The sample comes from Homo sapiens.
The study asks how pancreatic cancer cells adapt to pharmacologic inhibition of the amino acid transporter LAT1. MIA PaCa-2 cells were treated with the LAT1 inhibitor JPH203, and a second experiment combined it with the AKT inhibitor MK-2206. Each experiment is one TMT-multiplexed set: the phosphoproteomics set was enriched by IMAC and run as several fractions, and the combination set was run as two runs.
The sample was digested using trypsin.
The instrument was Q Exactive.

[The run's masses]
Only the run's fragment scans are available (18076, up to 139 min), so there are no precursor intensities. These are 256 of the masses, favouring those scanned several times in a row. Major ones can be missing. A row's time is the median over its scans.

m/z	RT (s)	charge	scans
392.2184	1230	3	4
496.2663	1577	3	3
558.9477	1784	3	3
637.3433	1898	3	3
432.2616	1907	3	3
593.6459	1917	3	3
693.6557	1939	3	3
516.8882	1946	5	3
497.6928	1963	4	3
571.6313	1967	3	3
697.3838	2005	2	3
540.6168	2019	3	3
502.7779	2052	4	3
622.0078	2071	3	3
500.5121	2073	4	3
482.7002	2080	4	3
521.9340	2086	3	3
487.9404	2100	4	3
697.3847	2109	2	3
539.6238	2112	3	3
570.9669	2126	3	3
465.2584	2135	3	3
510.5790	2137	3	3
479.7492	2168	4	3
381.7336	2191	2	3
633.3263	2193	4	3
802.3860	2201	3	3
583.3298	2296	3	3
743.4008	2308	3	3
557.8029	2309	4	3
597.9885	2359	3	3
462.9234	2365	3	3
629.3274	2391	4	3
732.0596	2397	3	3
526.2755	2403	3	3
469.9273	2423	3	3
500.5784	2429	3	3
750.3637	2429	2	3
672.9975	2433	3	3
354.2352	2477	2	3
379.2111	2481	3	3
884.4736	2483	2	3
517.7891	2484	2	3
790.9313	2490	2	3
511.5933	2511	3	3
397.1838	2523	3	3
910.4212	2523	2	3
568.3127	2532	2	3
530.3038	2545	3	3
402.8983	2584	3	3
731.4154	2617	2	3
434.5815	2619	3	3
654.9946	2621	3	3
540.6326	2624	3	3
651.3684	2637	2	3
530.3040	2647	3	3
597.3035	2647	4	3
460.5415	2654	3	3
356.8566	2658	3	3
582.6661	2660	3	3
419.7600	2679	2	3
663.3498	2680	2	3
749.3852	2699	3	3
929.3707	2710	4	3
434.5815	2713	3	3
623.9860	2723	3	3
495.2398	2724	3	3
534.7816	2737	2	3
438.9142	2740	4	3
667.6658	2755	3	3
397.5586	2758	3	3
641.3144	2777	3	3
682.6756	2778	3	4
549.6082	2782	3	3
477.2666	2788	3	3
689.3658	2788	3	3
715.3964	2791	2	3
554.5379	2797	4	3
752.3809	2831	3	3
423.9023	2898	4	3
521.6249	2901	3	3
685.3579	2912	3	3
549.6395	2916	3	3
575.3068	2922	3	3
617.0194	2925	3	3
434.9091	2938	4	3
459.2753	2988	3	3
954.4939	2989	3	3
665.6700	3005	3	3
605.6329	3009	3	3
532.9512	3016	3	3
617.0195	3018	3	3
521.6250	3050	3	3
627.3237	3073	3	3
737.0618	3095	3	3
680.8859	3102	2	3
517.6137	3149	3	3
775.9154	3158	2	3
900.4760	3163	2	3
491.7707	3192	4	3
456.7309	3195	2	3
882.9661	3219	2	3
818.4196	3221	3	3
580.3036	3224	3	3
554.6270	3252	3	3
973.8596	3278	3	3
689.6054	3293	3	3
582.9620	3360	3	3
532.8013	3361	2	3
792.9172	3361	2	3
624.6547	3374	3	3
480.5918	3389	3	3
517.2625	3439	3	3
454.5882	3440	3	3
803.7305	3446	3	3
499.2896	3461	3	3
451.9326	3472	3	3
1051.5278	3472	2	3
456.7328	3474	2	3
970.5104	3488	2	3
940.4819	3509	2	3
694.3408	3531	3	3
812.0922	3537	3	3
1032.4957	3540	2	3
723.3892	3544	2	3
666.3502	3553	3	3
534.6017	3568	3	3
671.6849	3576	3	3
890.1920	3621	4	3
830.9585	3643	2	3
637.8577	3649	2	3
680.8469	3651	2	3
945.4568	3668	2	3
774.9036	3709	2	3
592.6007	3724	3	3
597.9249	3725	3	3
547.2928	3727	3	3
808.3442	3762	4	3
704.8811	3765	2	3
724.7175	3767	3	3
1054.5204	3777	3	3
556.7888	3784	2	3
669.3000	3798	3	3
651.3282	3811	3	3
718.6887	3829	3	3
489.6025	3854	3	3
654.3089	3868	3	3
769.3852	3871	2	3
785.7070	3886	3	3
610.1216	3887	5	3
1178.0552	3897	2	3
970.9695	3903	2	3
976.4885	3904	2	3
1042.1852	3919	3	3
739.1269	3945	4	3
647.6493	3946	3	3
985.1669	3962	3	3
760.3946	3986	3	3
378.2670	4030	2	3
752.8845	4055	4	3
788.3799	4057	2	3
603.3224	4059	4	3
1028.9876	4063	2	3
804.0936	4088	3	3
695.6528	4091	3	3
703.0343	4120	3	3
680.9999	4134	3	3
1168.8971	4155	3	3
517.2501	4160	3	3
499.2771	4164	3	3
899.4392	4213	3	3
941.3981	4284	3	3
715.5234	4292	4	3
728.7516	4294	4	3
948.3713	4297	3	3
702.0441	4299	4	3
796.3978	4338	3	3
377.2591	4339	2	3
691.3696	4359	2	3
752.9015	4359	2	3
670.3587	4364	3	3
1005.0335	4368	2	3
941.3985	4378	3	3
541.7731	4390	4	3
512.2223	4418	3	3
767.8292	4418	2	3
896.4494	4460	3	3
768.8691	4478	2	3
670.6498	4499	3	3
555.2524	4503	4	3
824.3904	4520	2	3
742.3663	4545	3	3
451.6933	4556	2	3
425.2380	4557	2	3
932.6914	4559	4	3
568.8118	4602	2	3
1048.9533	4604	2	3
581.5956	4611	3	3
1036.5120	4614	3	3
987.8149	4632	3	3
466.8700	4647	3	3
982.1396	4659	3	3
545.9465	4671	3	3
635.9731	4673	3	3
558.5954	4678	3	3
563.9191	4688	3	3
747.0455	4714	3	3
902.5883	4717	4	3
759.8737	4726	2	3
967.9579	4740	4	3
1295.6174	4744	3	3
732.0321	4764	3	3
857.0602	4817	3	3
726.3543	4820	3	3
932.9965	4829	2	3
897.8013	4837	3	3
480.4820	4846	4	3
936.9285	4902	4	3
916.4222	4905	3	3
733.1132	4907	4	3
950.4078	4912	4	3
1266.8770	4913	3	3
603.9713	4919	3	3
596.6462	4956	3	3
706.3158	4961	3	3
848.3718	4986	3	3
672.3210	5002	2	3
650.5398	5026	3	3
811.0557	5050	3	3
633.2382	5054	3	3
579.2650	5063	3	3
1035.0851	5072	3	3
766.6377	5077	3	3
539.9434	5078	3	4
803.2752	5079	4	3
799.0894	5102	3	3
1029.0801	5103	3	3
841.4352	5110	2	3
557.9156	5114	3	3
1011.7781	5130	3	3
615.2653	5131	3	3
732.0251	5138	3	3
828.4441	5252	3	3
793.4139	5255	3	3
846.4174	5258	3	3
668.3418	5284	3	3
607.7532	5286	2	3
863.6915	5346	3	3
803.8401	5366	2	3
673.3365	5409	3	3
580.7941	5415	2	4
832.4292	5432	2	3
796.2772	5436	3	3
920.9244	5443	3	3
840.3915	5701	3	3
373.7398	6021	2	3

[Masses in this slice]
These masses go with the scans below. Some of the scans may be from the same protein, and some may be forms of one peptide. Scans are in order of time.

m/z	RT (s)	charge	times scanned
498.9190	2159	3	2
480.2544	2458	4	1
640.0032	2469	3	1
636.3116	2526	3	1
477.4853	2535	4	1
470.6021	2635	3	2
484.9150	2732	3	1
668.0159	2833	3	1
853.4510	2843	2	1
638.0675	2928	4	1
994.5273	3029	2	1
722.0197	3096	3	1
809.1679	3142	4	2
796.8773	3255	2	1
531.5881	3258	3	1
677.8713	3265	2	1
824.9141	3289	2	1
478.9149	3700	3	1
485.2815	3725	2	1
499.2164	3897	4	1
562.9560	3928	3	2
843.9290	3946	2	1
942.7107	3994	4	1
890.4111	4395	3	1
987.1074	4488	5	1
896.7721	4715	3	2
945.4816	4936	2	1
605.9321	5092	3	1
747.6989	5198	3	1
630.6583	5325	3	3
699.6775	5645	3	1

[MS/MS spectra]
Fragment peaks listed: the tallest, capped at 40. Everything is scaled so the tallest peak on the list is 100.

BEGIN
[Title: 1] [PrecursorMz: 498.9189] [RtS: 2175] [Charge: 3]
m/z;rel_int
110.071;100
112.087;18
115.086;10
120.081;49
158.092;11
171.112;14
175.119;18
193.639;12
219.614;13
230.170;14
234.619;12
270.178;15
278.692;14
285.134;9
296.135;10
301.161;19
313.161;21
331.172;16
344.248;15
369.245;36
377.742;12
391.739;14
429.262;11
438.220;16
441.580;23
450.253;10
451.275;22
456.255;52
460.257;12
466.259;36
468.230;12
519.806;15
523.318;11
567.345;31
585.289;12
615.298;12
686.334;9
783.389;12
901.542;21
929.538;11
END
Candidates, best first:
1. (tmt)-RPTPTFHSS(ph)R - 60%
2. (tmt)-RPTPTFHS(ph)SR - 35%
From: Microtubule-actin cross-linking factor 1, isoforms 1/2/3/4/5 (MACF1, Q9UPN3)
Assigned peaks, assuming the first: 110.071 [Imm-H] | 112.087 [Imm-R-NH3] | 120.081 [Imm-F] | 158.092 [y1-NH3] | 175.119 [y1] | 193.639 [b1++] | 230.170 [intact tag] | 234.619 [y4-H3PO4++] | 285.134 [internal-FH] | 331.172 [y3-H3PO4] | 391.739 [b5++] | 466.259 [precursor-H3PO4+++] | 468.230 [y4-H3PO4] | 567.345 [b3-NH3] | 615.298 [y5-H3PO4] | 901.542 [a6] | 929.538 [b6]

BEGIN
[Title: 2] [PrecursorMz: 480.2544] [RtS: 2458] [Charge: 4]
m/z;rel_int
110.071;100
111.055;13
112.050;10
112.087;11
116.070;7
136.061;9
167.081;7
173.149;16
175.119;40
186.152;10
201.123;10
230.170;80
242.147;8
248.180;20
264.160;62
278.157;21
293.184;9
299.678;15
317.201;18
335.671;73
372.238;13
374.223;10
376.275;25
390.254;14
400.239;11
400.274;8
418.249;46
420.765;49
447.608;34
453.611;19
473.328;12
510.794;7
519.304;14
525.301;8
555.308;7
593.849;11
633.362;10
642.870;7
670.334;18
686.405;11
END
Candidates, best first:
1. (tmt)-STHDLQS(ph)PPNK(tmt)R - 99%
From: Regulator of G-protein signaling 3 (RGS3, P49796)
Assigned peaks: 110.071 [Imm-H] | 112.087 [Imm-R-NH3] | 175.119 [y1] | 230.170 [intact tag] | 242.147 [internal-LQ] | 278.157 [b3++] | 317.201 [b1] | 335.671 [b4++] | 372.238 [y4++] | 390.254 [a2] | 400.239 [b2-H2O] | 418.249 [b2] | 420.765 [y5++] | 519.304 [y7-H3PO4++] | 555.308 [b3] | 633.362 [y9-H3PO4++] | 670.334 [b4]

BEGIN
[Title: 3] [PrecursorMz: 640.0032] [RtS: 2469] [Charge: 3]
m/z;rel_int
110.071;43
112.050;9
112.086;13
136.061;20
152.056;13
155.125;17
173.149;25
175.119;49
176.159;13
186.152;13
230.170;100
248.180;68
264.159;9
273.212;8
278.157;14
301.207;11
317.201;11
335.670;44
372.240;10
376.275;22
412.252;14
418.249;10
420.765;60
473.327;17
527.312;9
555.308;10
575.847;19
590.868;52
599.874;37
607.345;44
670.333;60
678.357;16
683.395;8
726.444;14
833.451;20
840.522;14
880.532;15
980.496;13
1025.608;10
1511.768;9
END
The same neutral mass as scan 2, in a different charge state and at about the same time. The peaks in common include scan 2's b2, b3, b3++, b4, b4++, y1, y4++ and y5++.
Candidates, best first:
1. (tmt)-STHDLQS(ph)PPNK(tmt)R - 99%
From: Regulator of G-protein signaling 3 (RGS3, P49796)
Assigned peaks: 110.071 [Imm-H] | 112.086 [Imm-R-NH3] | 175.119 [y1] | 230.170 [intact tag] | 278.157 [b3++] | 317.201 [b1] | 335.670 [b4++] | 372.240 [y4++] | 412.252 [y5-NH3++] | 418.249 [b2] | 420.765 [y5++] | 527.312 [a3] | 555.308 [b3] | 575.847 [y8-H3PO4++] | 607.345 [precursor-H3PO4+++] | 670.333 [b4] | 726.444 [y4-NH3] | 840.522 [y5] | 980.496 [b7-H3PO4]

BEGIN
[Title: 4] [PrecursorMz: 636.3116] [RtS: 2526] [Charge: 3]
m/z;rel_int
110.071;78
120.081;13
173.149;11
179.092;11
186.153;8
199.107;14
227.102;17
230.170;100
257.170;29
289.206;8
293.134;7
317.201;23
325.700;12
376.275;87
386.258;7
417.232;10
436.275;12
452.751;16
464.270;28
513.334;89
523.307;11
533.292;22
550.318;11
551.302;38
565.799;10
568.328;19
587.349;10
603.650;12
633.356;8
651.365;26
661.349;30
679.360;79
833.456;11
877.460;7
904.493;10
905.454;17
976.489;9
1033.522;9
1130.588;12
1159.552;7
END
Candidates, best first:
1. (tmt)-SFSQPEAGGS(ph)HHK(tmt) - 99%
From: Heterogeneous nuclear ribonucleoprotein L-like (HNRNPLL, Q8WVV9)
Assigned peaks: 110.071 [Imm-H] | 120.081 [Imm-F] | 199.107 [internal-PE-CO] | 227.102 [internal-PE] | 230.170 [intact tag] | 257.170 [y2++] | 289.206 [a1] | 317.201 [b1] | 325.700 [y3++] | 376.275 [y1] | 417.232 [y6-H3PO4++] | 436.275 [a2] | 452.751 [y7-H3PO4++] | 464.270 [b2] | 513.334 [y2] | 523.307 [a3] | 533.292 [b3-H2O] | 551.302 [b3] | 565.799 [y9-H3PO4++] | 603.650 [precursor-H3PO4+++] | 651.365 [a4] | 661.349 [b4-H2O] | 679.360 [b4] | 833.456 [y6-H3PO4] | 877.460 [a6] | 904.493 [y7-H3PO4] | 905.454 [b6] | 976.489 [b7] | 1033.522 [b8] | 1130.588 [y9-H3PO4] | 1159.552 [b10-H3PO4]

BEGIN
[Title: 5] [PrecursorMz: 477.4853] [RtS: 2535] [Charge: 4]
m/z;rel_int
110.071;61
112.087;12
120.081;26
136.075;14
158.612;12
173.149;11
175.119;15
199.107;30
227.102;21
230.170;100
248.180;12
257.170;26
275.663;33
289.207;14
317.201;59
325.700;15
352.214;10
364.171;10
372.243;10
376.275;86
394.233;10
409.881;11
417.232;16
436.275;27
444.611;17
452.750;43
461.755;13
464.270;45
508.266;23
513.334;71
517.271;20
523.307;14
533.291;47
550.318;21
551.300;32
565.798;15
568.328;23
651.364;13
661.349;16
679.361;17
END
The same neutral mass as scan 4, at another charge and at about the same time. Recurring here: that scan's b1, b2, b3, b4, y1, y2, y2++ and y3++.
Candidates, best first:
1. (tmt)-SFSQPEAGGS(ph)HHK(tmt) - 99%
From: Heterogeneous nuclear ribonucleoprotein L-like (HNRNPLL, Q8WVV9)
Assigned peaks: 110.071 [Imm-H] | 120.081 [Imm-F] | 199.107 [internal-PE-CO] | 227.102 [internal-PE] | 230.170 [intact tag] | 257.170 [y2++] | 289.207 [a1] | 317.201 [b1] | 325.700 [y3++] | 376.275 [y1] | 417.232 [y6-H3PO4++] | 436.275 [a2] | 452.750 [y7-H3PO4++] | 464.270 [b2] | 513.334 [y2] | 517.271 [y8-H3PO4++] | 523.307 [a3] | 533.291 [b3-H2O] | 551.300 [b3] | 565.798 [y9-H3PO4++] | 651.364 [a4] | 661.349 [b4-H2O] | 679.361 [b4]

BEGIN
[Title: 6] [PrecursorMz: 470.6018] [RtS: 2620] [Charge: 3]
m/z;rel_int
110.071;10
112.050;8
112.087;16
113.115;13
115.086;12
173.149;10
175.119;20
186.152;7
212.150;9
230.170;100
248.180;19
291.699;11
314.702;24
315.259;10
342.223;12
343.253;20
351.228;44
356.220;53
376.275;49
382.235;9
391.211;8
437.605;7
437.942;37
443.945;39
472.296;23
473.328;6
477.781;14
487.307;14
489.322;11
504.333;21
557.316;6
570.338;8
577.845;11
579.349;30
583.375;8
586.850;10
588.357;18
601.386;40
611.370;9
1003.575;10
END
Candidates, best first:
1. (tmt)-LERT(ph)PQK(tmt) - 99%
From: Replication factor C subunit 1 (RFC1, P35251)
Assigned peaks: 112.087 [Imm-R-NH3] | 230.170 [intact tag] | 314.702 [b3++] | 315.259 [a1] | 343.253 [b1] | 356.220 [b4-H3PO4++] | 376.275 [y1] | 437.942 [precursor-H3PO4+++] | 472.296 [b2] | 487.307 [y2-NH3] | 504.333 [y2] | 583.375 [y3-H2O] | 601.386 [y3] | 611.370 [b3-NH3]

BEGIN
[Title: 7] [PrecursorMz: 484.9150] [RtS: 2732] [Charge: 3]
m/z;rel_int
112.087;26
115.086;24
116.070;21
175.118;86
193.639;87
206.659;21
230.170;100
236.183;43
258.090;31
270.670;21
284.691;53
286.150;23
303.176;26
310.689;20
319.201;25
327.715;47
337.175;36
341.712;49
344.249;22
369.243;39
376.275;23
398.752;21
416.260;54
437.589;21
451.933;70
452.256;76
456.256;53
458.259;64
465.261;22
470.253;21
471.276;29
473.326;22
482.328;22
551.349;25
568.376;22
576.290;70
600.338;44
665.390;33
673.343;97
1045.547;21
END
Candidates, best first:
1. (tmt)-RLS(ph)NPC(cam)IQR - 99%
From: Isoform 2 of Pleckstrin homology domain-containing family A member 1 (PLEKHA1, Q9HB21-2)
Assigned peaks: 112.087 [Imm-R-NH3] | 175.118 [y1] | 193.639 [b1++] | 230.170 [intact tag] | 258.090 [internal-PC(cam)] | 284.691 [b3-H3PO4++] | 286.150 [y2-NH3] | 303.176 [y2] | 337.175 [y5++] | 341.712 [b4-H3PO4++] | 416.260 [y3] | 452.256 [precursor-H3PO4+++] | 470.253 [b6-H3PO4++] | 482.328 [b2-NH3] | 568.376 [b3-H3PO4] | 576.290 [y4] | 673.343 [y5]

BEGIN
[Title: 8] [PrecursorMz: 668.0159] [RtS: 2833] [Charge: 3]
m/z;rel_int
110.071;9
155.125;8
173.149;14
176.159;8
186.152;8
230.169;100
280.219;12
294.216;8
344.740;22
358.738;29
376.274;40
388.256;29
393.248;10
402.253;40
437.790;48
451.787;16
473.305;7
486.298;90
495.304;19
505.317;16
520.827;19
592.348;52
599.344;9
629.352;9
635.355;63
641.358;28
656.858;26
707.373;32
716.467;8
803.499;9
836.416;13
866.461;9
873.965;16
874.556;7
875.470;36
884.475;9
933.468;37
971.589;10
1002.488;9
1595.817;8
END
Candidates, best first:
1. (tmt)-K(tmt)ESVS(ph)PEDSEK(tmt) - 99%
From: Replication factor C subunit 1 (RFC1, P35251)
Assigned peaks: 230.169 [intact tag] | 294.216 [b1++] | 358.738 [b2++] | 376.274 [y1] | 393.248 [b3-H2O++] | 402.253 [b3++] | 451.787 [b4++] | 486.298 [b5-H3PO4++] | 505.317 [y2] | 592.348 [y3] | 599.344 [b7-H3PO4++] | 635.355 [precursor-H3PO4+++] | 656.858 [b8-H3PO4++] | 707.373 [y4] | 716.467 [b2] | 803.499 [b3] | 836.416 [y5] | 933.468 [y6] | 971.589 [b5-H3PO4] | 1002.488 [y7-H3PO4]

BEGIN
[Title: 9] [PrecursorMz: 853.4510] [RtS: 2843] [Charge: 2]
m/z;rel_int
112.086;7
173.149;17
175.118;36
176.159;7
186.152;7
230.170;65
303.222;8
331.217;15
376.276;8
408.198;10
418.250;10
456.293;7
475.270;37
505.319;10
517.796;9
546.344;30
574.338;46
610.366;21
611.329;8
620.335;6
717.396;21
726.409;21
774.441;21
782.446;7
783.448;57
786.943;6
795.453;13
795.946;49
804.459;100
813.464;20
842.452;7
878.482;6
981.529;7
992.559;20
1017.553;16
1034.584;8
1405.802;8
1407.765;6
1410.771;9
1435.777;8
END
Candidates, best first:
1. (tmt)-TSGVPGNRPGS(ph)VIR - 99%
From: C-Jun-amino-terminal kinase-interacting protein 4 (SPAG9, O60271)
Assigned peaks: 112.086 [Imm-R-NH3] | 175.118 [y1] | 230.170 [intact tag] | 303.222 [a1] | 331.217 [b1] | 418.250 [b2] | 456.293 [y4-H3PO4] | 475.270 [b3] | 517.796 [y10-H3PO4++] | 546.344 [a4] | 574.338 [b4] | 610.366 [y6-H3PO4] | 611.329 [b11-H3PO4++] | 804.459 [precursor-H3PO4++] | 842.452 [b7] | 981.529 [b8-NH3] | 1034.584 [y10-H3PO4]

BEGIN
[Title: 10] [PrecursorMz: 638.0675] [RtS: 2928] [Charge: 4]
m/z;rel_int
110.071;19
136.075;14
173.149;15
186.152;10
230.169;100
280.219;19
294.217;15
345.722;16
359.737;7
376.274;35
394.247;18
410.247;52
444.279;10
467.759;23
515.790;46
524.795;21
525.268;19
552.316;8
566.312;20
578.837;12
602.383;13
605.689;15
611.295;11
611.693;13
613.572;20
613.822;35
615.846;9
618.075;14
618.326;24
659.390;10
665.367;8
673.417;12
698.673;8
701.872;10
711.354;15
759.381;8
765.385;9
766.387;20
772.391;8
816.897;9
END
Candidates, best first:
1. (tmt)-K(tmt)MS(ph)GADTVGDDDEASRK(tmt) - 95%
From: Regulator of G-protein signaling 3 (RGS3, P49796)
Assigned peaks: 230.169 [intact tag] | 294.217 [b1++] | 345.722 [y4++] | 359.737 [b2++] | 376.274 [y1] | 394.247 [b3-H3PO4++] | 410.247 [y5++] | 467.759 [y6++] | 515.790 [b6-H3PO4++] | 525.268 [y7++] | 566.312 [b7-H3PO4++] | 602.383 [y3-NH3] | 611.295 [y9++] | 613.572 [precursor-H3PO4++++] | 613.822 [precursor-H3PO4++++ isotope] | 615.846 [b8-H3PO4++] | 673.417 [y4-NH3] | 701.872 [b10-H3PO4++] | 711.354 [y11++] | 759.381 [b11-H3PO4++] | 816.897 [b12-H3PO4++]

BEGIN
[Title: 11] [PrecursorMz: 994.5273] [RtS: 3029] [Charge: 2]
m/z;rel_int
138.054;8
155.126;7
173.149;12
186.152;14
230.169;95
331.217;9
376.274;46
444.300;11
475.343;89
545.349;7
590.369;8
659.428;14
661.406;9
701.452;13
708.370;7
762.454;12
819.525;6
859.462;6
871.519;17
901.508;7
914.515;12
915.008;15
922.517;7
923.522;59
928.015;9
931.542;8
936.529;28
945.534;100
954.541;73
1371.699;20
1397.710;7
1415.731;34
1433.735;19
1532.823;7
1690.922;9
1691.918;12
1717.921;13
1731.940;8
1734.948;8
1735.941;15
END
Candidates, best first:
1. (tmt)-TLTRTS(ph)QETADVK(tmt) - 70%
2. (tmt)-TLTRT(ph)SQETADVK(tmt) - 25%
From: Nuclear pore complex protein Nup93 (NUP93, Q8N1F7)
Assigned peaks, assuming the first: 230.169 [intact tag] | 331.217 [b1] | 376.274 [y1] | 444.300 [b2] | 475.343 [y2] | 545.349 [b3] | 590.369 [y3] | 661.406 [y4] | 701.452 [b4] | 708.370 [b11-H3PO4++] | 762.454 [y5] | 871.519 [b6-H3PO4] | 945.534 [precursor-H3PO4++] | 1415.731 [b11-H3PO4]

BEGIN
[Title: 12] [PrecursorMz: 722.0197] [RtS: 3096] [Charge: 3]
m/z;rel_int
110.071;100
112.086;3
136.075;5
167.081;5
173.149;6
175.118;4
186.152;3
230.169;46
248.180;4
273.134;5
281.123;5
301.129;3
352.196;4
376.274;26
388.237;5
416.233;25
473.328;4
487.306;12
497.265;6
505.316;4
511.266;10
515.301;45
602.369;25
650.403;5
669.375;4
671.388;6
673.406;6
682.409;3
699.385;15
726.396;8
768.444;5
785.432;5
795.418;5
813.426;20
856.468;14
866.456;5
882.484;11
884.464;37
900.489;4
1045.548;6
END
Candidates, best first:
1. (tmt)-GEVPGGSAHYGGPS(ph)PEK(tmt) - 99%
From: ATP-dependent DNA helicase Q5 (RECQL5, O94762)
Assigned peaks: 110.071 [Imm-H] | 136.075 [Imm-Y] | 230.169 [intact tag] | 273.134 [internal-HY-CO] | 301.129 [internal-HY] | 376.274 [y1] | 388.237 [a2] | 416.233 [b2] | 487.306 [a3] | 505.316 [y2] | 511.266 [b9++] | 515.301 [b3] | 602.369 [y3] | 669.375 [b5] | 671.388 [y4-H3PO4] | 726.396 [b6] | 768.444 [y5-H3PO4] | 785.432 [a7] | 795.418 [b7-H2O] | 813.426 [b7] | 856.468 [a8] | 866.456 [b8-H2O] | 882.484 [y7-H3PO4] | 884.464 [b8] | 1045.548 [y8-H3PO4]

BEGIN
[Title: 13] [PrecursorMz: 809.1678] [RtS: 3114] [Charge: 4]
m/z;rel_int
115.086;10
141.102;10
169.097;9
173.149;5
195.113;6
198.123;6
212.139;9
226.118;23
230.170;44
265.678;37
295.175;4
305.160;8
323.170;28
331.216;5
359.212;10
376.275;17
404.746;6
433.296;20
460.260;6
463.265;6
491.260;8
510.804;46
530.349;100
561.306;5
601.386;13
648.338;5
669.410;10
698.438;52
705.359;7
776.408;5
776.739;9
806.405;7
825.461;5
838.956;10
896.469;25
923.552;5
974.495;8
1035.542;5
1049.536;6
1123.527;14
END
Candidates, best first:
1. (tmt)-ETTSGTSTEPVK(tmt)NS(ph)SPAPPQPAPGK(tmt) via the M+1 peak - 90%
Assigned peaks: 141.102 [internal-PA-CO] | 169.097 [internal-PA] | 195.113 [internal-PP] | 198.123 [internal-PQ-CO] | 226.118 [internal-PQ] | 230.170 [intact tag] | 265.678 [y3++] | 323.170 [internal-PPQ] | 331.216 [a1] | 359.212 [b1] | 376.275 [y1] | 433.296 [y2] | 460.260 [b2] | 491.260 [internal-PAPPQ] | 510.804 [y8++] | 530.349 [y3] | 561.306 [b3] | 601.386 [y4] | 648.338 [b4] | 698.438 [y5] | 705.359 [b5] | 806.405 [b6] | 838.956 [b12++] | 923.552 [y7] | 1123.527 [b9]

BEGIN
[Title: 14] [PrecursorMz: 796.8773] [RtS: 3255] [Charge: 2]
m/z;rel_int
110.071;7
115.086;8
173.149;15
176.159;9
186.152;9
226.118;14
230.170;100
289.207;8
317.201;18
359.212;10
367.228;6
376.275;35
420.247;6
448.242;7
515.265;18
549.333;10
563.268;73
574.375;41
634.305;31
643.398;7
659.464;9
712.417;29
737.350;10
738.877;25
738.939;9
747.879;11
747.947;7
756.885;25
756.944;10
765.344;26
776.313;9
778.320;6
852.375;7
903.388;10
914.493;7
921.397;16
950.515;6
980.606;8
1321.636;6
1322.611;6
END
Candidates, best first:
1. (tmt)-SMDAMSS(ph)PTK(tmt) - 99%
From: Microtubule-actin cross-linking factor 1, isoforms 1/2/3/4/5 (MACF1, Q9UPN3)
Assigned peaks: 230.170 [intact tag] | 289.207 [a1] | 317.201 [b1] | 376.275 [y1] | 420.247 [a2] | 448.242 [b2] | 563.268 [b3] | 574.375 [y3] | 634.305 [b4] | 643.398 [y4-H3PO4] | 737.350 [a5] | 765.344 [b5] | 852.375 [b6] | 921.397 [b7-H3PO4]

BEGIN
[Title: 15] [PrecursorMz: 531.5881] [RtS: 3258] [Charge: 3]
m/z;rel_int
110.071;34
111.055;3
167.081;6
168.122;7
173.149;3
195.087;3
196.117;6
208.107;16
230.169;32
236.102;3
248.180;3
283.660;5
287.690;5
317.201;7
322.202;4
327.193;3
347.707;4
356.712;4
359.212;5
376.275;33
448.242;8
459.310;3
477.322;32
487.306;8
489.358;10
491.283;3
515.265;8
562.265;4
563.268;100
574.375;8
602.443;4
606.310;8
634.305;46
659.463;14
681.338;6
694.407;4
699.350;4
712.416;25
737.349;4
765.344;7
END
Same neutral mass as scan 14, at another charge and at about the same time. The peaks in common include scan 14's b1, b2, b3, b4, b5, y1 and y3.
Candidates, best first:
1. (tmt)-SMDAMSS(ph)PTK(tmt) - 95%
From: Microtubule-actin cross-linking factor 1, isoforms 1/2/3/4/5 (MACF1, Q9UPN3)
Assigned peaks: 230.169 [intact tag] | 287.690 [y3++] | 317.201 [b1] | 322.202 [y4-H3PO4++] | 376.275 [y1] | 448.242 [b2] | 459.310 [y2-H2O] | 477.322 [y2] | 563.268 [b3] | 574.375 [y3] | 606.310 [a4] | 634.305 [b4] | 737.349 [a5] | 765.344 [b5]

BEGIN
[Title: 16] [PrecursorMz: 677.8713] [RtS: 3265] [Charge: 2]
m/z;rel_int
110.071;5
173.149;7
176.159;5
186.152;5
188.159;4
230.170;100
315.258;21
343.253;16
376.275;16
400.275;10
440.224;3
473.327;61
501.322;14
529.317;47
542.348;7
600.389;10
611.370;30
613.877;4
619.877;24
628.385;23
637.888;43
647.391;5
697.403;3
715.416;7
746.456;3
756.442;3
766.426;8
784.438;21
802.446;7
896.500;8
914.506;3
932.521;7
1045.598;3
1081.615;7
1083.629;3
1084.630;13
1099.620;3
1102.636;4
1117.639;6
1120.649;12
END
Candidates, best first:
1. (tmt)-IGEVSS(ph)PK(tmt) - 99%
From: Replication factor C subunit 1 (RFC1, P35251)
Assigned peaks: 230.170 [intact tag] | 315.258 [a1] | 343.253 [b1] | 376.275 [y1] | 400.275 [b2] | 473.327 [y2] | 501.322 [a3] | 529.317 [b3] | 542.348 [y3-H3PO4] | 600.389 [a4] | 628.385 [b4] | 697.403 [b5-H2O] | 715.416 [b5] | 784.438 [b6-H3PO4] | 914.506 [y7-H3PO4]

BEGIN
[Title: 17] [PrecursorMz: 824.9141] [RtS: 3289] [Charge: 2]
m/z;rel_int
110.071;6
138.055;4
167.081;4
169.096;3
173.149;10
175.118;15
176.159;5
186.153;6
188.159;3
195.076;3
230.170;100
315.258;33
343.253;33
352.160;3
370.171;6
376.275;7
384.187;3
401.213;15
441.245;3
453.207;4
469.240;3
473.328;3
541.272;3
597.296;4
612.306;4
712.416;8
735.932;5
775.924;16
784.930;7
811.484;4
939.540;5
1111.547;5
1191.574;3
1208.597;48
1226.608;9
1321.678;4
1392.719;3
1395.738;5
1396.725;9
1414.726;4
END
Candidates, best first:
1. (tmt)-LPGSGAVQAAS(ph)PER - 99%
From: Threonylcarbamoyl-AMP synthase (YRDC, Q86U90)
Assigned peaks: 175.118 [y1] | 230.170 [intact tag] | 315.258 [a1] | 343.253 [b1] | 370.171 [internal-PGSGA] | 384.187 [y3-NH3] | 401.213 [y3] | 469.240 [internal-PGSGAV] | 541.272 [y5-H3PO4] | 612.306 [y6-H3PO4] | 712.416 [b6] | 775.924 [precursor-H3PO4++] | 811.484 [b7] | 939.540 [b8] | 1111.547 [y12-H3PO4] | 1208.597 [y13-H3PO4]

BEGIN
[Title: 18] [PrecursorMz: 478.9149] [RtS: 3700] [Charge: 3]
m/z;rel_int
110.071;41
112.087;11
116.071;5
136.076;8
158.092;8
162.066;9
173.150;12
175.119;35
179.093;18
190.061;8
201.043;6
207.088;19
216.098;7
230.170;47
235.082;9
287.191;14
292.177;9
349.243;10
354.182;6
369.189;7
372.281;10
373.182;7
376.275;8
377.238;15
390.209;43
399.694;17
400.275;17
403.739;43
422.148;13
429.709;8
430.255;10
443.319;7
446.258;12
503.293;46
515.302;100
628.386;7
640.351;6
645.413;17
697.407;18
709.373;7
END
Candidates, best first:
1. (tmt)-GLDIS(ph)HISQR - 99%
From: Nuclear pore complex protein Nup93 (NUP93, Q8N1F7)
Assigned peaks: 110.071 [Imm-H] | 112.087 [Imm-R-NH3] | 158.092 [y1-NH3] | 175.119 [y1] | 216.098 [internal-SQ] | 230.170 [intact tag] | 287.191 [b1] | 372.281 [a2] | 373.182 [y3-NH3] | 390.209 [y3] | 400.275 [b2] | 446.258 [precursor-H3PO4+++] | 503.293 [y4] | 515.302 [b3] | 628.386 [b4] | 640.351 [y5] | 697.407 [b5-H3PO4] | 709.373 [y6-H3PO4]

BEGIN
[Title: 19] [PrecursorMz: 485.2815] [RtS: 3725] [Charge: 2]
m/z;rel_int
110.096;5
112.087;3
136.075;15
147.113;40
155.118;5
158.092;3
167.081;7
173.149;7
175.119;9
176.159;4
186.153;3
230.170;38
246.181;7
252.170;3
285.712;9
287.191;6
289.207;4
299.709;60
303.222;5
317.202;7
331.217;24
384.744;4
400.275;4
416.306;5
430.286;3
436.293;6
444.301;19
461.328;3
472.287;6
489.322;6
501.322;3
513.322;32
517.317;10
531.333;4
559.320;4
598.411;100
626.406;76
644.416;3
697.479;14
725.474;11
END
Candidates, best first: not identified

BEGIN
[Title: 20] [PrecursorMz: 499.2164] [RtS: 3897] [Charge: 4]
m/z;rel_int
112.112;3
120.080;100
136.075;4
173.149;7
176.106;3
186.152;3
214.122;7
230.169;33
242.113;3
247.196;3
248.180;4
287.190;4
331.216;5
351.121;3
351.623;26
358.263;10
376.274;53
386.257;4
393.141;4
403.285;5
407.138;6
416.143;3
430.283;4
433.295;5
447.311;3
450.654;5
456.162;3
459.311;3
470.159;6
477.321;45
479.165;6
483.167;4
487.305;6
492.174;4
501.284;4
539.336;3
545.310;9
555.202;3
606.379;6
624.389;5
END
Candidates, best first: no peptide assigned

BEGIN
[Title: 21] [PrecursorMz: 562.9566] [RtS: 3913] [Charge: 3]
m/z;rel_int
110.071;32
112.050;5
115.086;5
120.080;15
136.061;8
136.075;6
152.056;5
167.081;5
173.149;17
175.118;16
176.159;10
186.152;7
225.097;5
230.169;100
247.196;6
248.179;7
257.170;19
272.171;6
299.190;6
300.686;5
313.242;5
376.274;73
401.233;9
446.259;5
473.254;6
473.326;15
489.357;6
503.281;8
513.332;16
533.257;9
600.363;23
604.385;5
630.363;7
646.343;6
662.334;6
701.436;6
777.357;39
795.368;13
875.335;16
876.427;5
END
Candidates, best first:
1. (tmt)-S(ph)FSEDVISHK(tmt) - 90%
2. (tmt)-SFS(ph)EDVISHK(tmt) - 10%
From: Microtubule-actin cross-linking factor 1, isoforms 1/2/3/4/5 (MACF1, Q9UPN3) (or a close relative)
Assigned peaks, assuming the first: 110.071 [Imm-H] | 120.080 [Imm-F] | 225.097 [internal-SH] | 230.169 [intact tag] | 257.170 [y2++] | 300.686 [y3++] | 376.274 [y1] | 446.259 [b2-H3PO4] | 513.332 [y2] | 600.363 [y3] | 662.334 [b4-H3PO4] | 777.357 [b5-H3PO4] | 875.335 [b5] | 876.427 [b6-H3PO4]

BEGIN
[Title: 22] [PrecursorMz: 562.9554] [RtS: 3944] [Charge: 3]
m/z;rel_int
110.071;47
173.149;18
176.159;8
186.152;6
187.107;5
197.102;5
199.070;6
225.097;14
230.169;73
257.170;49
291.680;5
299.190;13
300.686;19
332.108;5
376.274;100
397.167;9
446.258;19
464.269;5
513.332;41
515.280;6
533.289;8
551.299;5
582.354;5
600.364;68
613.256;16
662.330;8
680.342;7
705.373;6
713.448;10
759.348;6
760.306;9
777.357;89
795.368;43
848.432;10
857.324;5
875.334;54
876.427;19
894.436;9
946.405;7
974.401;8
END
The same precursor as scan 21. The peaks in common include that scan's b5, y1, y2, y2++, y3 and y3++.
Candidates, best first:
1. (tmt)-S(ph)FSEDVISHK(tmt) - 99%
From: Microtubule-actin cross-linking factor 1, isoforms 1/2/3/4/5 (MACF1, Q9UPN3) (or a close relative)
Assigned peaks: 110.071 [Imm-H] | 197.102 [internal-SH-CO] | 225.097 [internal-SH] | 230.169 [intact tag] | 257.170 [y2++] | 291.680 [y3-H2O++] | 300.686 [y3++] | 332.108 [internal-SED] | 376.274 [y1] | 397.167 [b1] | 446.258 [b2-H3PO4] | 464.269 [y6++] | 513.332 [y2] | 533.289 [b3-H3PO4] | 582.354 [y3-H2O] | 600.364 [y3] | 613.256 [b3-H2O] | 662.330 [b4-H3PO4] | 713.448 [y4] | 760.306 [b4] | 777.357 [b5-H3PO4] | 857.324 [b5-H2O] | 875.334 [b5] | 876.427 [b6-H3PO4] | 946.405 [a6] | 974.401 [b6]

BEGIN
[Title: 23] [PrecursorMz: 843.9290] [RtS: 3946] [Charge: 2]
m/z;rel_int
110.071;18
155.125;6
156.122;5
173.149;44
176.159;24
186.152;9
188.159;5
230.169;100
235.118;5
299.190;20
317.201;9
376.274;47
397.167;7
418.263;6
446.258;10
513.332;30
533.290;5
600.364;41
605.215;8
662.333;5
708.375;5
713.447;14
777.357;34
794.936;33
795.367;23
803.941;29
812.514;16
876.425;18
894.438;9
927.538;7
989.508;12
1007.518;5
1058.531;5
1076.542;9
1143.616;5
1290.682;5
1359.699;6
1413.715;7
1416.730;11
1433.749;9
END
The same neutral mass as scan 22, at another charge and at about the same time. Shared peaks include scan 22's b1, y1, y2, y3 and y4.
Candidates, best first:
1. (tmt)-S(ph)FSEDVISHK(tmt) - 99%
From: Microtubule-actin cross-linking factor 1, isoforms 1/2/3/4/5 (MACF1, Q9UPN3) (or a close relative)
Assigned peaks: 110.071 [Imm-H] | 230.169 [intact tag] | 376.274 [y1] | 397.167 [b1] | 446.258 [b2-H3PO4] | 513.332 [y2] | 533.290 [b3-H3PO4] | 600.364 [y3] | 662.333 [b4-H3PO4] | 713.447 [y4] | 777.357 [b5-H3PO4] | 794.936 [precursor-H3PO4++] | 812.514 [y5] | 876.425 [b6-H3PO4] | 927.538 [y6] | 989.508 [b7-H3PO4] | 1076.542 [b8-H3PO4] | 1143.616 [y8] | 1290.682 [y9]

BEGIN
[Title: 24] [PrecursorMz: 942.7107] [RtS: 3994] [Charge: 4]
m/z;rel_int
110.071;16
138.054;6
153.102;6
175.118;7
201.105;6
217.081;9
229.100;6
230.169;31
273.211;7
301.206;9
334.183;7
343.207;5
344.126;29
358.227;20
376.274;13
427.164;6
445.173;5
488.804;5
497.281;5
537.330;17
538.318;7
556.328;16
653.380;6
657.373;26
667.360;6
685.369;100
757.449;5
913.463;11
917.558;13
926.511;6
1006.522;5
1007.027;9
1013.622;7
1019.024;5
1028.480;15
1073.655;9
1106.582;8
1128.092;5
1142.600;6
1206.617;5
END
Candidates, best first:
1. (tmt)-AGPTEPMDTSEATVC(cam)HSDLERT(ph)PPLLPGRPAR - 45%
2. (tmt)-AGPTEPMDTS(ph)EATVC(cam)HSDLERTPPLLPGRPAR - 10%
3. (tmt)-AGPTEPMDTSEATVC(cam)HS(ph)DLERTPPLLPGRPAR - 10%
4. (tmt)-AGPTEPMDT(ph)SEATVC(cam)HSDLERTPPLLPGRPAR - 5%
From: Calcineurin-binding protein cabin-1 (CABIN1, Q9Y6J0), if the peptide is right
Assigned peaks, assuming the first: 110.071 [Imm-H] | 175.118 [y1] | 201.105 [internal-PM-CO] | 217.081 [internal-DT] | 229.100 [internal-PM] | 230.169 [intact tag] | 273.211 [a1] | 301.206 [b1] | 343.207 [y3] | 344.126 [internal-PMD] | 358.227 [b2] | 445.173 [internal-PMDT] | 488.804 [y9++] | 537.330 [y10++] | 538.318 [b4-H2O] | 556.328 [b4] | 653.380 [y6] | 657.373 [a5] | 667.360 [b5-H2O] | 685.369 [b5] | 913.463 [b7] | 1028.480 [b8] | 1073.655 [y10]

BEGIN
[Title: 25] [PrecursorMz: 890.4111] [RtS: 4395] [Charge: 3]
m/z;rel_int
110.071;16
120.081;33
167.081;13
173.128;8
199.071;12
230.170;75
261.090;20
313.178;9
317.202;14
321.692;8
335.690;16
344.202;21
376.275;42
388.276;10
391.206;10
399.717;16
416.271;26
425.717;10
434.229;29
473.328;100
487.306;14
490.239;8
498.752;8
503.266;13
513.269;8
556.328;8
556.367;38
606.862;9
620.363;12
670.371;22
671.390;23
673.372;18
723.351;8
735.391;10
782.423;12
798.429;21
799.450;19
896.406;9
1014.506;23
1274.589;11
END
Candidates, best first:
1. (tmt)-SVAS(ph)NQSEMEFSSLQDM(ox)PK(tmt) - 99%
From: Cell cycle and apoptosis regulator protein 2 (CCAR2, Q8N163)
Assigned peaks: 120.081 [Imm-F] | 230.170 [intact tag] | 261.090 [internal-EM] | 317.202 [b1] | 376.275 [y1] | 388.276 [a2] | 416.271 [b2] | 473.328 [y2] | 487.306 [b3] | 556.328 [b4-H3PO4] | 556.367 [y3-CH4SO] | 620.363 [y3] | 670.371 [b5-H3PO4] | 671.390 [y4-CH4SO] | 735.391 [y4] | 798.429 [b6-H3PO4] | 799.450 [y5-CH4SO] | 896.406 [b6] | 1014.506 [b8-H3PO4] | 1274.589 [b10-H3PO4]

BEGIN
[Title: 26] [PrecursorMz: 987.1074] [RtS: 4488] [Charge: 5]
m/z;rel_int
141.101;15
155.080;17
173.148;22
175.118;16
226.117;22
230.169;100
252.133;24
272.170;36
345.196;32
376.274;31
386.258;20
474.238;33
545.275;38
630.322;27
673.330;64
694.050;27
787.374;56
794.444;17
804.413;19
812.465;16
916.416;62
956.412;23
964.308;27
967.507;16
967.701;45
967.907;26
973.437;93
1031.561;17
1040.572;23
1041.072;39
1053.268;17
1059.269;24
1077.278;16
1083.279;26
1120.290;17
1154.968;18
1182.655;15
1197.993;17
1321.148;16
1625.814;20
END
Candidates, best first:
1. (tmt)-DEAQNEGPATESEAPLK(tmt)EDGLLPK(tmt)PLSS(ph)GGEEEEK(tmt)PR via the M+1 peak - 50%
2. (tmt)-DEAQNEGPATESEAPLK(tmt)EDGLLPK(tmt)PLS(ph)SGGEEEEK(tmt)PR via the M+1 peak - 35%
From: Cell cycle and apoptosis regulator protein 2 (CCAR2, Q8N163)
Assigned peaks, assuming the first: 155.080 [internal-GP] | 175.118 [y1] | 226.117 [internal-GPA] | 230.169 [intact tag] | 272.170 [y2] | 345.196 [b1] | 474.238 [b2] | 545.275 [b3] | 630.322 [y9++] | 673.330 [b4] | 787.374 [b5] | 812.465 [internal-PLK(tmt)ED] | 916.416 [b6] | 956.412 [b7-NH3] | 973.437 [b7] | 1040.572 [y15-H3PO4++] | 1041.072 [y15-H3PO4++ isotope] | 1625.814 [y13-H3PO4]

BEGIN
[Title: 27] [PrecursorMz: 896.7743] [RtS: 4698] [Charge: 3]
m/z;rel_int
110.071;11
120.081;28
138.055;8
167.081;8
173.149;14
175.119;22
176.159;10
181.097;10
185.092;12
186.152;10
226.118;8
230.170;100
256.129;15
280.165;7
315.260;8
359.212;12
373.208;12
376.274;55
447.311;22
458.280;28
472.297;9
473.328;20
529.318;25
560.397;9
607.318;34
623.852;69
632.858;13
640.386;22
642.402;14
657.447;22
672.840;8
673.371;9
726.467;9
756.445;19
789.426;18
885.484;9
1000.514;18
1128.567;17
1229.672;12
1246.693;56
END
Candidates, best first:
1. (tmt)-EIGINEDQFQEAC(cam)TS(ph)PLAK(tmt) - 95%
From: Cilia- and flagella-associated protein 36 (CFAP36, Q96G28)
Assigned peaks: 120.081 [Imm-F] | 230.170 [intact tag] | 359.212 [b1] | 376.274 [y1] | 447.311 [y2] | 472.297 [b2] | 529.318 [b3] | 560.397 [y3] | 642.402 [b4] | 657.447 [y4] | 726.467 [y5-H3PO4] | 756.445 [b5] | 885.484 [b6] | 1000.514 [b7] | 1128.567 [b8]

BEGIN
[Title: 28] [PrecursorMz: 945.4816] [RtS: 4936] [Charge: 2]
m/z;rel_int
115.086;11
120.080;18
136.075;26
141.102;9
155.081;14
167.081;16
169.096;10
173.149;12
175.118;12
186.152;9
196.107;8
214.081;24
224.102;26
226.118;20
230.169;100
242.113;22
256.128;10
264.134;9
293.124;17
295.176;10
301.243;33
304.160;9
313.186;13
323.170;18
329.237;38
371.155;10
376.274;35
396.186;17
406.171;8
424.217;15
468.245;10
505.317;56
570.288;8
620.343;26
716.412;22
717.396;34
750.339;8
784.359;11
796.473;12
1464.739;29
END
Candidates, best first:
1. (tmt)-VPQLEIVPNS(ph)AEER - 90%
From: Alpha-S1-casein (CSN1S1, P02662, Bos taurus), a common contaminant
Assigned peaks: 175.118 [y1] | 230.169 [intact tag] | 301.243 [a1] | 304.160 [y2] | 329.237 [b1] | 784.359 [y7-H3PO4] | 796.473 [b5]

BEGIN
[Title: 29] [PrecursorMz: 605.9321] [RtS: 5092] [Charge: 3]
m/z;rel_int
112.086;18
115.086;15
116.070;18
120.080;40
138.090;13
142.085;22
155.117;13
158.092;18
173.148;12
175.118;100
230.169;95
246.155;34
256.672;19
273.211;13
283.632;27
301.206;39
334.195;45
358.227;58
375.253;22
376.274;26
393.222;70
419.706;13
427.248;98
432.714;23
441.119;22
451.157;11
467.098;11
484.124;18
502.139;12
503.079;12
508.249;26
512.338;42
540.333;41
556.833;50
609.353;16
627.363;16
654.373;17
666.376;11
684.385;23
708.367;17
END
Candidates, best first: unassigned

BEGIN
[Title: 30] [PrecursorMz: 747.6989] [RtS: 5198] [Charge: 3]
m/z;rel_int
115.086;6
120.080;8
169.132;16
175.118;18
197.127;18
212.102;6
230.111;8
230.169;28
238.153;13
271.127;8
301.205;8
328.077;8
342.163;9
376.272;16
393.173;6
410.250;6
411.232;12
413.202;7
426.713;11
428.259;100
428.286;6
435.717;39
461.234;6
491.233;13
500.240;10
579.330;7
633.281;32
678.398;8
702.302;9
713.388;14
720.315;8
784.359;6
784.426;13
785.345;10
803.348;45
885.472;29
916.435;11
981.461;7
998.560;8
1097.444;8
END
Candidates, best first:
1. (tmt)-AC(cam)GDST(ph)LTQITAGLDPVGR - 75%
2. (tmt)-AC(cam)GDSTLT(ph)QITAGLDPVGR - 10%
3. (tmt)-AC(cam)GDS(ph)TLTQITAGLDPVGR - 10%
From: Guanine nucleotide-binding protein G(I)/G(S)/G(T) subunit beta-2 (GNB2, P62879)
Assigned peaks, assuming the first: 169.132 [internal-PV-CO] | 175.118 [y1] | 197.127 [internal-PV] | 212.102 [internal-TQ-H2O] | 230.111 [internal-TQ] | 230.169 [intact tag] | 301.205 [b1] | 410.250 [y4-H2O] | 411.232 [y4-NH3] | 428.259 [y4] | 461.234 [b2] | 500.240 [b3-H2O] | 633.281 [b4] | 702.302 [b5-H2O] | 713.388 [y7] | 720.315 [b5] | 784.426 [y8] | 803.348 [b6-H3PO4] | 885.472 [y9] | 916.435 [b7-H3PO4] | 998.560 [y10] | 1097.444 [b8-H2O]

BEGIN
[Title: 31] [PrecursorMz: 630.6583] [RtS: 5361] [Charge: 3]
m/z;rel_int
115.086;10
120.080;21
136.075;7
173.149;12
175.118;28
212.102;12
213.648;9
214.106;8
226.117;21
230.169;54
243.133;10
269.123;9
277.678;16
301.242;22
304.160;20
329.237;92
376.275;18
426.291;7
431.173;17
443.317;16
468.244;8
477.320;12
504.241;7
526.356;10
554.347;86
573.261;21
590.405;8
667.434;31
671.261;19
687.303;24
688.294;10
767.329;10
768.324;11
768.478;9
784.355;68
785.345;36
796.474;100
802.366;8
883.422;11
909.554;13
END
Same neutral mass as scan 28, at another charge, but 7 min later. Shared peaks include scan 28's b1, b5, y1 and y2.
Candidates, best first:
1. (tmt)-VPQLEIVPNS(ph)AEER - 99%
From: Alpha-S1-casein (CSN1S1, P02662, Bos taurus), a common contaminant
Assigned peaks: 175.118 [y1] | 212.102 [internal-PN] | 226.117 [internal-PQ] | 230.169 [intact tag] | 243.133 [internal-LE] | 301.242 [a1] | 304.160 [y2] | 329.237 [b1] | 426.291 [b2] | 468.244 [internal-PQLE] | 504.241 [y4] | 526.356 [a3] | 554.347 [b3] | 573.261 [y5-H3PO4] | 667.434 [b4] | 687.303 [y6-H3PO4] | 768.478 [a5] | 784.355 [y7-H3PO4] | 796.474 [b5] | 883.422 [y8-H3PO4] | 909.554 [b6]

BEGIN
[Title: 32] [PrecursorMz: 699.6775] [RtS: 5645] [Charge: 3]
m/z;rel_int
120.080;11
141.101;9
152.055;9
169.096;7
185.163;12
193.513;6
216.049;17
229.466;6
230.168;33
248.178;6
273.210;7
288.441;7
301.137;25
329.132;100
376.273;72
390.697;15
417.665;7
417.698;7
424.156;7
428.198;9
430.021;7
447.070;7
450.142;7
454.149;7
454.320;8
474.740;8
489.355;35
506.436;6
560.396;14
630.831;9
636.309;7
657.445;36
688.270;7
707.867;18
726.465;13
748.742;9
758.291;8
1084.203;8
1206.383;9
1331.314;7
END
Candidates, best first: unidentified

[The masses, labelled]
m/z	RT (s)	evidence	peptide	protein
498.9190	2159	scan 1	(tmt)-RPTPTFHSS(ph)R (site uncertain)	MACF1
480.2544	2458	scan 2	(tmt)-STHDLQS(ph)PPNK(tmt)R	RGS3
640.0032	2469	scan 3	(tmt)-STHDLQS(ph)PPNK(tmt)R	RGS3
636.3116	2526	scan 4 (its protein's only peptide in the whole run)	(tmt)-SFSQPEAGGS(ph)HHK(tmt)	HNRNPLL (rests on one peptide)
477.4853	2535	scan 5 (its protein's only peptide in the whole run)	(tmt)-SFSQPEAGGS(ph)HHK(tmt)	HNRNPLL (rests on one peptide)
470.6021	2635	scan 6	(tmt)-LERT(ph)PQK(tmt)	RFC1
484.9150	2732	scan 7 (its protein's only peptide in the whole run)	(tmt)-RLS(ph)NPC(cam)IQR	PLEKHA1 (rests on one peptide)
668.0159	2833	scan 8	(tmt)-K(tmt)ESVS(ph)PEDSEK(tmt)	RFC1
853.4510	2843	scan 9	(tmt)-TSGVPGNRPGS(ph)VIR	SPAG9
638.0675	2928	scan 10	(tmt)-K(tmt)MS(ph)GADTVGDDDEASRK(tmt)	RGS3
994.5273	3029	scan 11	(tmt)-TLTRTS(ph)QETADVK(tmt) (site uncertain)	NUP93
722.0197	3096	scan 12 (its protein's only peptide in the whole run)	(tmt)-GEVPGGSAHYGGPS(ph)PEK(tmt)	RECQL5 (rests on one peptide)
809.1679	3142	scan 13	(tmt)-ETTSGTSTEPVK(tmt)NS(ph)SPAPPQPAPGK(tmt) via the M+1 peak	-
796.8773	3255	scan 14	(tmt)-SMDAMSS(ph)PTK(tmt)	MACF1
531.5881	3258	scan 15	(tmt)-SMDAMSS(ph)PTK(tmt)	MACF1
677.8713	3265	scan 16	(tmt)-IGEVSS(ph)PK(tmt)	RFC1
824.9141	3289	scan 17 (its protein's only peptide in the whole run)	(tmt)-LPGSGAVQAAS(ph)PER	YRDC (rests on one peptide)
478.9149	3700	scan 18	(tmt)-GLDIS(ph)HISQR	NUP93
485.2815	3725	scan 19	unlabelled	-
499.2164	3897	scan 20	unlabelled	-
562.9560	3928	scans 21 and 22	(tmt)-S(ph)FSEDVISHK(tmt)	MACF1 (or a close relative)
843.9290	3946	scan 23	(tmt)-S(ph)FSEDVISHK(tmt)	MACF1 (or a close relative)
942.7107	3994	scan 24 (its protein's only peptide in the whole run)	(tmt)-AGPTEPMDTSEATVC(cam)HSDLERT(ph)PPLLPGRPAR (only a guess)	CABIN1, if the peptide is right (rests on one peptide)
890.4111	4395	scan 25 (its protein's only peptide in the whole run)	(tmt)-SVAS(ph)NQSEMEFSSLQDM(ox)PK(tmt)	CCAR2 (rests on one peptide)
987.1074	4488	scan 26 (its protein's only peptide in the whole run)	(tmt)-DEAQNEGPATESEAPLK(tmt)EDGLLPK(tmt)PLSS(ph)GGEEEEK(tmt)PR via the M+1 peak (site uncertain)	CCAR2 (rests on one peptide)
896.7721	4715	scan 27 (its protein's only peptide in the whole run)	(tmt)-EIGINEDQFQEAC(cam)TS(ph)PLAK(tmt)	CFAP36 (rests on one peptide)
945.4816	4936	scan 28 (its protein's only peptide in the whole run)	(tmt)-VPQLEIVPNS(ph)AEER	CSN1S1 of Bos taurus, a contaminant (rests on one peptide)
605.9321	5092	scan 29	unlabelled	-
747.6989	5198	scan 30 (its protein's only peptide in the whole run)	(tmt)-AC(cam)GDST(ph)LTQITAGLDPVGR (site uncertain)	GNB2 (rests on one peptide)
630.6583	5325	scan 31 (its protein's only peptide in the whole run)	(tmt)-VPQLEIVPNS(ph)AEER	CSN1S1 of Bos taurus, a contaminant (rests on one peptide)
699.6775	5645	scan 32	unlabelled	-

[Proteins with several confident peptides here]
- Scans 1, 14, 15, 21, 22 and 23: 3 peptides of Microtubule-actin cross-linking factor 1, isoforms 1/2/3/4/5 (MACF1, Q9UPN3). These scans cover residues 3927-3936, 4490-4499 and 7271-7280 of its 7388 residues. 1 of the peptides could also come from a close relative.
- Scans 2, 3 and 10: 2 peptides of Regulator of G-protein signaling 3 (RGS3, P49796). These scans cover residues 395-406 and 1005-1021 of its 1198 residues.
- Scans 6, 8 and 16: 3 peptides of Replication factor C subunit 1 (RFC1, P35251). These scans cover residues 307-314, 364-374 and 503-509 of its 1148 residues.
- Scans 11 and 18: 2 peptides of Nuclear pore complex protein Nup93 (NUP93, Q8N1F7). These scans cover residues 47-59 and 68-77 of its 819 residues.
- Scans 25 and 26: 2 peptides of Cell cycle and apoptosis regulator protein 2 (CCAR2, Q8N163). These scans cover residues 600-636 and 675-693 of its 923 residues.